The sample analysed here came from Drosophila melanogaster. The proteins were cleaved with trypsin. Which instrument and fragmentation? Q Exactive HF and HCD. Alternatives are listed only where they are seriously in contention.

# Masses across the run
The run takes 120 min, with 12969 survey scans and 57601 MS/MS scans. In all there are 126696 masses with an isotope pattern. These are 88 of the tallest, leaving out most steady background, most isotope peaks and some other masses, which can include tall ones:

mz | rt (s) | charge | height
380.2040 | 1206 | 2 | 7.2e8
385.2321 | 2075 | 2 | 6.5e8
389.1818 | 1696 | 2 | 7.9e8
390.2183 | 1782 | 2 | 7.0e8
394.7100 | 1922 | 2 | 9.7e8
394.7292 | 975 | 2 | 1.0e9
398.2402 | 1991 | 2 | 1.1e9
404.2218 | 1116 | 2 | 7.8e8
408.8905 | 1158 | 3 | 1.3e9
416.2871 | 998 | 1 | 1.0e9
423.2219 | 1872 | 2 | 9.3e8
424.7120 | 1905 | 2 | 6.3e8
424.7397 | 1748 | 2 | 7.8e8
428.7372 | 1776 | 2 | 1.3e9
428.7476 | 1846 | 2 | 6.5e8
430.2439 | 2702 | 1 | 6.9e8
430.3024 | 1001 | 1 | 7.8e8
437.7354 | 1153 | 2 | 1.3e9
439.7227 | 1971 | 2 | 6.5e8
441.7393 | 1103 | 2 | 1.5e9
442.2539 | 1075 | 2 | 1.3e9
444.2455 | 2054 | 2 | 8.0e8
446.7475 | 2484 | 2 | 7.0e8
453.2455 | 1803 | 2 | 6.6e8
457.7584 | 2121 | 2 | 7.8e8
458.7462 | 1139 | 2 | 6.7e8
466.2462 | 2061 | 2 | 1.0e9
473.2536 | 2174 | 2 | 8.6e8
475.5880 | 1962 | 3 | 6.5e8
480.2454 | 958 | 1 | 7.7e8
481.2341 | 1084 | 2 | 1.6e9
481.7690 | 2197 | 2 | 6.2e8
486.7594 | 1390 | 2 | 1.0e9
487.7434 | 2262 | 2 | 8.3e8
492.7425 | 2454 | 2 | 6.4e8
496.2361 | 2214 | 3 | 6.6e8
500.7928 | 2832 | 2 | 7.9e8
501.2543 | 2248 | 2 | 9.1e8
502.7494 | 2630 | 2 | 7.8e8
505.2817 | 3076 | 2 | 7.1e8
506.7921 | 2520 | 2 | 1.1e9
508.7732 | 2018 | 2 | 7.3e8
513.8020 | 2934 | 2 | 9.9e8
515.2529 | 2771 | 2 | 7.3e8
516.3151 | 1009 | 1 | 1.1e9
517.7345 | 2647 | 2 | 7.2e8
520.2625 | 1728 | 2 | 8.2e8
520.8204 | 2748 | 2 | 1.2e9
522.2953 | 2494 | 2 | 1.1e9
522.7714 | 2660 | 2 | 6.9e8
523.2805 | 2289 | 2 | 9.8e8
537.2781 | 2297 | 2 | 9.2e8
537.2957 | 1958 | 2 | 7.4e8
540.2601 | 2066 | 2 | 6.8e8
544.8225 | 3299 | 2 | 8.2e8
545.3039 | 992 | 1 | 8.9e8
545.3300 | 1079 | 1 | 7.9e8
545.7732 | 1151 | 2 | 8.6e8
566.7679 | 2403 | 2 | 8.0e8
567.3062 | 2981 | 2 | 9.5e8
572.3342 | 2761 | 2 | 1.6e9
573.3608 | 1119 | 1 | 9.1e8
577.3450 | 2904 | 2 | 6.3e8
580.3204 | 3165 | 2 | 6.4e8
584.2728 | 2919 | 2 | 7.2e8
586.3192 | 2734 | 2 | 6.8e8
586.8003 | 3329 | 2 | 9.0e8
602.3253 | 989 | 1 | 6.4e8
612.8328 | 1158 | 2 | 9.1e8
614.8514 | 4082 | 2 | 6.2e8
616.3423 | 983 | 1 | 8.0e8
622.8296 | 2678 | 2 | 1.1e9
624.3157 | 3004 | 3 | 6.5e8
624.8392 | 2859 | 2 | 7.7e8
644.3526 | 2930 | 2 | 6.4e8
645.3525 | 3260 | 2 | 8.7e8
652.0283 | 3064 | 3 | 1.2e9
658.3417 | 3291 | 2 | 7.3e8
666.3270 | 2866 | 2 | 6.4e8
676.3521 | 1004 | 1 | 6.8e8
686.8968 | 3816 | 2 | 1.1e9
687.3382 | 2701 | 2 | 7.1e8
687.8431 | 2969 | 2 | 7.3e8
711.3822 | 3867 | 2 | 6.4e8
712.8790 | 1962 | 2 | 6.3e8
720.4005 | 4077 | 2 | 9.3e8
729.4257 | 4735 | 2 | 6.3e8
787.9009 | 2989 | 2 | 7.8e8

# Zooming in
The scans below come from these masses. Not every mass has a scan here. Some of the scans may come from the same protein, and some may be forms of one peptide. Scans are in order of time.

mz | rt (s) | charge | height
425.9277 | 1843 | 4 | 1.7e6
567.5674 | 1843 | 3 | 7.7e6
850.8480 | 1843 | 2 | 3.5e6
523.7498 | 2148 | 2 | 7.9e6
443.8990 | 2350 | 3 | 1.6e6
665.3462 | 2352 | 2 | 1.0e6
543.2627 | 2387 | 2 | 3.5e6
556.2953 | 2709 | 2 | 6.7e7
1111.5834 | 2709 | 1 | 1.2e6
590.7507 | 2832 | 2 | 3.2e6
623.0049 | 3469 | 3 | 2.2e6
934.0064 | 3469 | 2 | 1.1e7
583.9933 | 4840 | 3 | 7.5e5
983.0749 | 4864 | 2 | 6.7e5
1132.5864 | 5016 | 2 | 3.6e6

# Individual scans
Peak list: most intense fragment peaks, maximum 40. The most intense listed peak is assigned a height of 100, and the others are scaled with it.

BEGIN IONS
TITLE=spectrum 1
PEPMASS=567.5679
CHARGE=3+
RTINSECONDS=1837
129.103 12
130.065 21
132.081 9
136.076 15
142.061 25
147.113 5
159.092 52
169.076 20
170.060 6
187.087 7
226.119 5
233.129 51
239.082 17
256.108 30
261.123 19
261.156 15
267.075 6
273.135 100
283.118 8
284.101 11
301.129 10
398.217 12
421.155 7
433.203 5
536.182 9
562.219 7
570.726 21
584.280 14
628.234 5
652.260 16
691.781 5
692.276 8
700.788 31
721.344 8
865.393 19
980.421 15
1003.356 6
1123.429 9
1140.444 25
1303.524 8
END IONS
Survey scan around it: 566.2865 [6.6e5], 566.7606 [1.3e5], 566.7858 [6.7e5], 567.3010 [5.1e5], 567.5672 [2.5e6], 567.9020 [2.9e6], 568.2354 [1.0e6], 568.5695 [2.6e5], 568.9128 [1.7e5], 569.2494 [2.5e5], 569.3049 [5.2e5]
Fragment matches:
m/z 147.113: y1 +K
m/z 261.156: y2 +N
m/z 398.217: y3 +H
m/z 584.280: y5 +GE
m/z 721.344: y6 +H
m/z 865.393: y8 +GS
m/z 433.203: y8++
m/z 980.421: y9 +D
m/z 1140.444: y10 +C(cam)
m/z 570.726: y10++
m/z 1303.524: y11 +Y
m/z 652.260: y11++
m/z 700.788: y12++ +P
m/z 301.129: b2 +NW
m/z 129.103: y1-H2O
m/z 1123.429: y10-NH3
m/z 562.219: y10-NH3++
m/z 691.781: y12-H2O++
m/z 692.276: y12-NH3++
m/z 283.118: b2-H2O
m/z 284.101: b2-NH3
m/z 273.135: a2
m/z 233.129: int PY-CO
m/z 261.123: int PY
m/z 421.155: int PYC(cam)
m/z 536.182: int PYC(cam)D
m/z 136.076: imm. Y
m/z 159.092: imm. W
What it could be:
1. NWPYC(cam)DGSHGEHNK [confident, 99%]

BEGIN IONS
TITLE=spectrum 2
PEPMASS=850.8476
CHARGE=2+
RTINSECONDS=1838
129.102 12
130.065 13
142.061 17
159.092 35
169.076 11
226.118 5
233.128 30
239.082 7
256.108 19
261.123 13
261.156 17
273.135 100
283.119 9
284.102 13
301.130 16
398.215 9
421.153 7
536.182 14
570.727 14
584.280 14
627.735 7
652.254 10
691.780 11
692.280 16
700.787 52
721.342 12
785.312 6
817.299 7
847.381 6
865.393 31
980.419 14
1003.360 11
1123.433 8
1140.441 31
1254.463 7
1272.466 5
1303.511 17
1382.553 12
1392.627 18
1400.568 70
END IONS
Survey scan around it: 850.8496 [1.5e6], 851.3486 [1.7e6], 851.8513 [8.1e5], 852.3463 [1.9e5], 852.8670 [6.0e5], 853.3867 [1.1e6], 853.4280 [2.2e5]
Same neutral mass as scan 1, in a different charge state and at about the same time. Recurring here: that scan's y5, y6, y8, y9, y10, y10++, y11 and y12++.
Fragment matches:
m/z 261.156: y2 +NK
m/z 398.215: y3 +H
m/z 584.280: y5 +GE
m/z 721.342: y6 +H
m/z 865.393: y8 +GS
m/z 980.419: y9 +D
m/z 1140.441: y10 +C(cam)
m/z 570.727: y10++
m/z 1303.511: y11 +Y
m/z 1400.568: y12 +P
m/z 700.787: y12++
m/z 301.130: b2 +NW
m/z 129.102: y1-H2O
m/z 847.381: y8-H2O
m/z 1123.433: y10-NH3
m/z 1382.553: y12-H2O
m/z 691.780: y12-H2O++
m/z 692.280: y12-NH3++
m/z 785.312: y13-NH3++
m/z 283.119: b2-H2O
m/z 284.102: b2-NH3
m/z 273.135: a2
m/z 233.128: int PY-CO
m/z 261.123: int PY
m/z 421.153: int PYC(cam)
m/z 536.182: int PYC(cam)D
m/z 159.092: imm. W
What it could be:
1. NWPYC(cam)DGSHGEHNK [confident, 99%]

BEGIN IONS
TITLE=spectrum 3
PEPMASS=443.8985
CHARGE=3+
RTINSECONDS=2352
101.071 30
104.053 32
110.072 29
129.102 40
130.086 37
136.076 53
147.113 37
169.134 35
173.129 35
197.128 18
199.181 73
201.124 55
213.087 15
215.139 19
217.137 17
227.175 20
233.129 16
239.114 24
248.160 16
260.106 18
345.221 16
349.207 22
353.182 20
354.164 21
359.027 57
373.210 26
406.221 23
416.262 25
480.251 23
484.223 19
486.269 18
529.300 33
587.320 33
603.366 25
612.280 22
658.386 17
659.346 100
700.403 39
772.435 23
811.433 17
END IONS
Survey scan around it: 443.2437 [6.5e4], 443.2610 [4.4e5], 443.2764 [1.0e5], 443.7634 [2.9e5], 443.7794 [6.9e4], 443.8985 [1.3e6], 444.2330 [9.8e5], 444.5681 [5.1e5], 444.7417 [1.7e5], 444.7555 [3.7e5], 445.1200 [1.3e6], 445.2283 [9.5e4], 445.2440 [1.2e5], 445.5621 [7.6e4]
Fragment matches:
m/z 147.113: y1 +K
m/z 248.160: y2 +T
m/z 349.207: y3 +T
m/z 486.269: y4 +H
m/z 587.320: y5 +T
m/z 700.403: y6 +L
m/z 480.251: y8++ +MQ
m/z 129.102: y1-H2O
m/z 130.086: y1-NH3
m/z 811.433: y7-NH3
m/z 406.221: y7-NH3++
m/z 353.182: b3-H2O
m/z 354.164: b3-NH3
m/z 484.223: b4-H2O
m/z 612.280: b5-H2O
m/z 101.071: a1
m/z 104.053: imm. M
m/z 110.072: imm. H
What it could be:
1. QELMQLTHTTK [confident, 99%]

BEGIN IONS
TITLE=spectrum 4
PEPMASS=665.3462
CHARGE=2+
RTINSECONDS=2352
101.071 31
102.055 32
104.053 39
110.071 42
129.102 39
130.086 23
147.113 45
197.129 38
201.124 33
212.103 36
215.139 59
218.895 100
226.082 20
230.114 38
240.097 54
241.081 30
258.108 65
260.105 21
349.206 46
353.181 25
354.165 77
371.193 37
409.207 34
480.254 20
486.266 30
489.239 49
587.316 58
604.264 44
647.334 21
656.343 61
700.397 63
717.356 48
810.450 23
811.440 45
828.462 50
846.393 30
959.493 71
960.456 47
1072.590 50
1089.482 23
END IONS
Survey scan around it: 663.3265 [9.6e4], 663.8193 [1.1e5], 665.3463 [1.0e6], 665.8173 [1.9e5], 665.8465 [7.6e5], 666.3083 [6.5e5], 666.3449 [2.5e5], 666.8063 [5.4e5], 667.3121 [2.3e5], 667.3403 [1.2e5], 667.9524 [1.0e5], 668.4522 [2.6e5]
The same neutral mass as scan 3, in a different charge state and at about the same time. The peaks in common include scan 3's y1, y3, y4, y5, y6 and y8++.
Fragment matches:
m/z 147.113: y1 +K
m/z 349.206: y3 +TT
m/z 486.266: y4 +H
m/z 587.316: y5 +T
m/z 700.397: y6 +L
m/z 828.462: y7 +Q
m/z 959.493: y8 +M
m/z 480.254: y8++
m/z 1072.590: y9 +L
m/z 258.108: b2 +QE
m/z 371.193: b3 +L
m/z 129.102: y1-H2O
m/z 130.086: y1-NH3
m/z 810.450: y7-H2O
m/z 811.440: y7-NH3
m/z 240.097: b2-H2O
m/z 241.081: b2-NH3
m/z 353.181: b3-H2O
m/z 354.165: b3-NH3
m/z 101.071: a1
m/z 230.114: a2
m/z 656.343: parent-H2O++
m/z 197.129: int LT-H2O
m/z 215.139: int LT
m/z 260.105: int MQ
m/z 102.055: imm. E
m/z 104.053: imm. M
m/z 110.071: imm. H
What it could be:
1. QELMQLTHTTK [confident, 99%]

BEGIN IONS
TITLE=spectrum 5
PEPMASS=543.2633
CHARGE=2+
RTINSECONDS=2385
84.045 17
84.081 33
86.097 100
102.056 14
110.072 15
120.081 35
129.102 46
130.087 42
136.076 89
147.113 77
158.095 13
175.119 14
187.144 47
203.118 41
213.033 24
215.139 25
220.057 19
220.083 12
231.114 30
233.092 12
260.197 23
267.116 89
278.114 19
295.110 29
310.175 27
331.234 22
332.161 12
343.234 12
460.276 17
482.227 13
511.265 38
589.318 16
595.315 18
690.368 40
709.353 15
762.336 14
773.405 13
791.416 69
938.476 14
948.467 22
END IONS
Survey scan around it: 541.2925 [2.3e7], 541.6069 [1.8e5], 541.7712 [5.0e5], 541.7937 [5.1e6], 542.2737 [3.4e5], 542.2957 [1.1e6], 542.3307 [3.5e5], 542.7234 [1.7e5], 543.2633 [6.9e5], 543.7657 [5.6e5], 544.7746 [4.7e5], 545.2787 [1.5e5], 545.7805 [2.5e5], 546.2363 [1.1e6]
Fragment matches:
m/z 147.113: y1 +K
m/z 260.197: y2 +L
m/z 331.234: y3 +A
m/z 460.276: y4 +E
m/z 589.318: y5 +E
m/z 690.368: y6 +T
m/z 791.416: y7 +T
m/z 938.476: y8 +F
m/z 295.110: b2 +M(ox)F
m/z 129.102: y1-H2O
m/z 130.087: y1-NH3
m/z 773.405: y7-H2O
m/z 231.114: b2-CH4SO
m/z 332.161: b3-CH4SO
m/z 762.336: b7-CH4SO
m/z 267.116: a2
m/z 511.265: parent-CH4SO++
m/z 84.045: imm. E-H2O
m/z 84.081: imm. K-NH3
m/z 86.097: imm. L/I
m/z 102.056: imm. E
m/z 120.081: imm. F
What it could be:
1. M(ox)FTTEEALK [confident, 99%]

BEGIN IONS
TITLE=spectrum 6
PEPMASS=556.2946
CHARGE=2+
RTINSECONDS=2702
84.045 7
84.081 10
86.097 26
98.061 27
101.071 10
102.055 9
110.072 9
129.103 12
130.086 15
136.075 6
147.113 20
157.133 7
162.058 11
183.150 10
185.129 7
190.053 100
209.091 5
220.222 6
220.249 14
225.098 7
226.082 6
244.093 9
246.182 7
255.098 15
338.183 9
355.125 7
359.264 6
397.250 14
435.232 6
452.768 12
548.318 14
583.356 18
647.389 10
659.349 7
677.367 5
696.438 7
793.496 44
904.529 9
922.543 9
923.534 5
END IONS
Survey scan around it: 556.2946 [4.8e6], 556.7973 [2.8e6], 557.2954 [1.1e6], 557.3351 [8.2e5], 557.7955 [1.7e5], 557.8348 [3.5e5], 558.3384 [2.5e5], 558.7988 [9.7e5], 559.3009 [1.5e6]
Fragment matches:
m/z 147.113: y1 +K
m/z 246.182: y2 +V
m/z 359.264: y3 +L
m/z 583.356: y5 +SH
m/z 696.438: y6 +I
m/z 793.496: y7 +P
m/z 397.250: y7++
m/z 922.543: y8 +E
m/z 190.053: b1 +(ac)-M(ox)
m/z 129.103: y1-H2O
m/z 130.086: y1-NH3
m/z 904.529: y8-H2O
m/z 452.768: y8-H2O++
m/z 255.098: b2-CH4SO
m/z 162.058: a1
m/z 225.098: int SH
m/z 338.183: int ISH
m/z 435.232: int PISH
m/z 548.318: int PISHL
m/z 647.389: int PISHLV
m/z 84.045: imm. E-H2O
m/z 84.081: imm. K-NH3
m/z 86.097: imm. L/I
m/z 102.055: imm. E
m/z 110.072: imm. H
What it could be:
1. (ac)-M(ox)EPISHLVK [confident, 99%]

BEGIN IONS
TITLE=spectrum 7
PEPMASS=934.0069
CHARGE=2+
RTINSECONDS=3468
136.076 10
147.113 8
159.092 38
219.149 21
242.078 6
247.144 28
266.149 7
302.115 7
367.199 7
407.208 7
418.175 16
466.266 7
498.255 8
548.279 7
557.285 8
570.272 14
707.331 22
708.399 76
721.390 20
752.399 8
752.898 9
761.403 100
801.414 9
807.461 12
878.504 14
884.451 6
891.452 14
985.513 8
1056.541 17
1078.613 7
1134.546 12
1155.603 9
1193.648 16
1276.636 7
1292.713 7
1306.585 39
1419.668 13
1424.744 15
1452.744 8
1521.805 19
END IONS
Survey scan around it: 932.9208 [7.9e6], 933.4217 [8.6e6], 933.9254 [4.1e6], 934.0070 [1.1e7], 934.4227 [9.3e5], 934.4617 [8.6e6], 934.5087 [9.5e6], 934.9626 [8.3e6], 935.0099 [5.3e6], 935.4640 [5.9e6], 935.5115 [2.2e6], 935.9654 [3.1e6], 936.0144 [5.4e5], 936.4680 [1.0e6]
Fragment matches:
m/z 147.113: y1 +K
m/z 721.390: y6
m/z 884.451: y7 +Y
m/z 1056.541: y9 +AT
m/z 1155.603: y10 +V
m/z 1424.744: y13 +PAT
m/z 1521.805: y14 +P
m/z 761.403: y14++
m/z 247.144: b2 +VF
m/z 752.399: y14-H2O++
m/z 752.898: y14-NH3++
m/z 219.149: a2
m/z 266.149: int PPA
m/z 367.199: int PPAT
m/z 466.266: int PPATV
m/z 136.076: imm. Y
What it could be:
1. VFVPPATVATYPNTYVK [confident, 99%]
Another precursor seems to contribute: SAQEC(cam)VDSLAVPLSTYK, 2+, precursor 934.46. Ions: y4 498.255, y6 708.399, y7 807.461, y8 878.504, y10 1078.613, y11 1193.648, y12 1292.713, y13 1452.744

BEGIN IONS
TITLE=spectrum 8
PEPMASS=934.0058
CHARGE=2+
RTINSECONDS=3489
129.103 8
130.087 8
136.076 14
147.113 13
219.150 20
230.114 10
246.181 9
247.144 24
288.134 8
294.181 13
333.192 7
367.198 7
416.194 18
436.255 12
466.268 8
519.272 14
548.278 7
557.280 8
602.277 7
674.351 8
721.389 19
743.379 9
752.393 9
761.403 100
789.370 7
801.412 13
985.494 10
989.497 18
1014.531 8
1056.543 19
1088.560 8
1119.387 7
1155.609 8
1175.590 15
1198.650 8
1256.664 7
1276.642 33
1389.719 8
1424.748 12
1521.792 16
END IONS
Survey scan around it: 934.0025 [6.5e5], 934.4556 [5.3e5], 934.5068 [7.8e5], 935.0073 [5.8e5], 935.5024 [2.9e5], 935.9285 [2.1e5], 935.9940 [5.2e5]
The same precursor as scan 7 and at about the same time. Shared peaks include that scan's b2, y1, y6, y9, y10, y13, y14 and y14++.
Fragment matches:
m/z 147.113: y1 +K
m/z 246.181: y2 +V
m/z 721.389: y6
m/z 985.494: y8 +TY
m/z 1056.543: y9 +A
m/z 1155.609: y10 +V
m/z 1256.664: y11 +T
m/z 1424.748: y13 +PA
m/z 1521.792: y14 +P
m/z 761.403: y14++
m/z 247.144: b2 +VF
m/z 129.103: y1-H2O
m/z 130.087: y1-NH3
m/z 752.393: y14-H2O++
m/z 219.150: a2
m/z 294.181: int VPP
m/z 367.198: int PPAT
m/z 466.268: int PPATV
m/z 136.076: imm. Y
What it could be:
1. VFVPPATVATYPNTYVK [confident, 99%]

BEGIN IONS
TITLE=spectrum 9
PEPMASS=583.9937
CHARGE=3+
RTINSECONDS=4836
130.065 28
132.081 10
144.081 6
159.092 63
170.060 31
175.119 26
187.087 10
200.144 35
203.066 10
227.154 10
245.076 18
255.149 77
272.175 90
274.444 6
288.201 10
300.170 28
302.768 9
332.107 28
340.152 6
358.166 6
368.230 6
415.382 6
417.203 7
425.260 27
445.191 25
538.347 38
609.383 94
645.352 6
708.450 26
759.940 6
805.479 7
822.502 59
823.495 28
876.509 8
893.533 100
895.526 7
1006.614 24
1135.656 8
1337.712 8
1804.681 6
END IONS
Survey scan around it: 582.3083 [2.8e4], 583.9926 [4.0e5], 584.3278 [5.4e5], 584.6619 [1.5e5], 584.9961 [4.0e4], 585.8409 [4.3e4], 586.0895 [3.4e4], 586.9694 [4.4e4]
Fragment matches:
m/z 175.119: y1 +R
m/z 288.201: y2 +L
m/z 425.260: y3 +H
m/z 538.347: y4 +L
m/z 609.383: y5 +A
m/z 708.450: y6 +V
m/z 822.502: y7 +N
m/z 893.533: y8 +A
m/z 1006.614: y9 +I
m/z 1135.656: y10 +E
m/z 1337.712: y12 +SD
m/z 300.170: b2 +WL
m/z 876.509: y8-NH3
m/z 272.175: a2
m/z 203.066: int SD
m/z 245.076: int DE
m/z 332.107: int SDE
m/z 445.191: int LSDE
m/z 159.092: imm. W
What it could be:
1. WLLSDEIANVALHLR [confident, 99%]

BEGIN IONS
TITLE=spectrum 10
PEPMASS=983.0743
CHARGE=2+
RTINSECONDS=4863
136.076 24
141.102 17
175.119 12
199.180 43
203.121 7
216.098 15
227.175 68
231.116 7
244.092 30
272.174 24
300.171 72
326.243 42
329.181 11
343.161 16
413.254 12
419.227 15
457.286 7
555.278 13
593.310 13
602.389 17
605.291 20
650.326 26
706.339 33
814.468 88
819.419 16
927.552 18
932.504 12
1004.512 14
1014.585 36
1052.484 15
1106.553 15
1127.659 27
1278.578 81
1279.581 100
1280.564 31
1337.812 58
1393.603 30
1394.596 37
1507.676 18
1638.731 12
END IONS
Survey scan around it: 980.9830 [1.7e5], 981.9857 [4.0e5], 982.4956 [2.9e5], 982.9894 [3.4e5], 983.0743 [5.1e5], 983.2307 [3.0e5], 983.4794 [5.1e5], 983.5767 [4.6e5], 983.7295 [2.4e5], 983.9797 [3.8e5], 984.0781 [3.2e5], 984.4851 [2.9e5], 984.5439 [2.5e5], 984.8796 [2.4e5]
Fragment matches:
m/z 602.389: y5
m/z 814.468: y7 +PD
m/z 927.552: y8 +I
m/z 1014.585: y9 +S
m/z 1127.659: y10 +L
m/z 1337.812: y12 +PI
m/z 300.171: b2 +IW
m/z 413.254: b3 +L
m/z 272.174: a2
m/z 329.181: int LTN
m/z 555.278: int PDTQL
What it could be:
1. IWLTNPILSIPDTQLLK [confident, 99%]
Another precursor seems to contribute: LLVMIDPETWDQAFER, 2+, precursor 981.99. Ions: y1 175.119, b2 227.175, b3 326.243, b4 457.286, y5 650.326, y8 1052.484, y10 1278.578, y11 1393.603

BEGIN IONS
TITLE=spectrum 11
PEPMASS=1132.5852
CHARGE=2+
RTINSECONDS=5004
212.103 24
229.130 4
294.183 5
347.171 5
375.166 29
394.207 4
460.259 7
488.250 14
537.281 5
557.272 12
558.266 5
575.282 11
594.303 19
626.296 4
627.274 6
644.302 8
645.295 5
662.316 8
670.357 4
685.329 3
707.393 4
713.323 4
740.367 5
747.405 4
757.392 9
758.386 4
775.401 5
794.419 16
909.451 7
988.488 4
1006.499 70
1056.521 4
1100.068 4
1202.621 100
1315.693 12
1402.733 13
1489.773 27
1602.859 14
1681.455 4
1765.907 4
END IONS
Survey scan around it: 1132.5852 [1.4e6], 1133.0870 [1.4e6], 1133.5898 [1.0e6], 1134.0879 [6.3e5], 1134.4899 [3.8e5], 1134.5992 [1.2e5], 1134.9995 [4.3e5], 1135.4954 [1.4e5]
Fragment matches:
m/z 294.183: y2 +FK
m/z 537.281: y4 +GW
m/z 594.303: y5 +G
m/z 707.393: y6 +I
m/z 794.419: y7 +S
m/z 909.451: y8 +D
m/z 1006.499: y9 +P
m/z 1202.621: y11 +PV
m/z 1315.693: y12 +L
m/z 1402.733: y13 +S
m/z 1489.773: y14 +S
m/z 1602.859: y15 +L
m/z 1765.907: y16 +Y
m/z 662.316: b6
m/z 775.401: b7 +L
m/z 988.488: y9-H2O
m/z 644.302: b6-H2O
m/z 645.295: b6-NH3
m/z 757.392: b7-H2O
m/z 747.405: a7
m/z 212.103: int PN
m/z 375.166: int PNY
m/z 488.250: int LPNY
m/z 575.282: int PNYLS
What it could be:
1. SSLPNYLSSLPVPDSIGGWFK [confident, 99%]

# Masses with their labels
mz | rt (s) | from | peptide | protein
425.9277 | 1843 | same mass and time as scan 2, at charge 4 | NWPYC(cam)DGSHGEHNK | Cisd
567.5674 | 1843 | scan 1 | NWPYC(cam)DGSHGEHNK | Cisd
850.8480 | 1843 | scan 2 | NWPYC(cam)DGSHGEHNK | Cisd
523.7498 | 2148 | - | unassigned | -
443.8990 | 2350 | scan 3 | QELMQLTHTTK | mRpL42
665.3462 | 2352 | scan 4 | QELMQLTHTTK | mRpL42
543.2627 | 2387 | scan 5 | M(ox)FTTEEALK | Enoyl-CoA delta isomerase 1, mitochondrial (Q9VL68)
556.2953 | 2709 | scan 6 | (ac)-M(ox)EPISHLVK | Cisd
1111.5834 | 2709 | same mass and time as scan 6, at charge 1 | (ac)-M(ox)EPISHLVK | Cisd
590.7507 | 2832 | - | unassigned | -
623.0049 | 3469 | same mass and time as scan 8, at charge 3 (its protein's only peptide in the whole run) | VFVPPATVATYPNTYVK | IP05440p (Q0IGZ1) (rests on one peptide)
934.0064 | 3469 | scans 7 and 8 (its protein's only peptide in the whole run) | VFVPPATVATYPNTYVK | IP05440p (Q0IGZ1) (rests on one peptide)
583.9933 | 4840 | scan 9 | WLLSDEIANVALHLR | Pdss2
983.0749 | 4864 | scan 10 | IWLTNPILSIPDTQLLK | Glts
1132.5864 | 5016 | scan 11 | SSLPNYLSSLPVPDSIGGWFK | Cisd

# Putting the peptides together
- Scans 1, 2, 6 and 11: 3 peptides of CDGSH iron-sulfur domain protein (Cisd, Q9VAM6). These scans cover residues 1-30 and 107-120 of its 133 residues.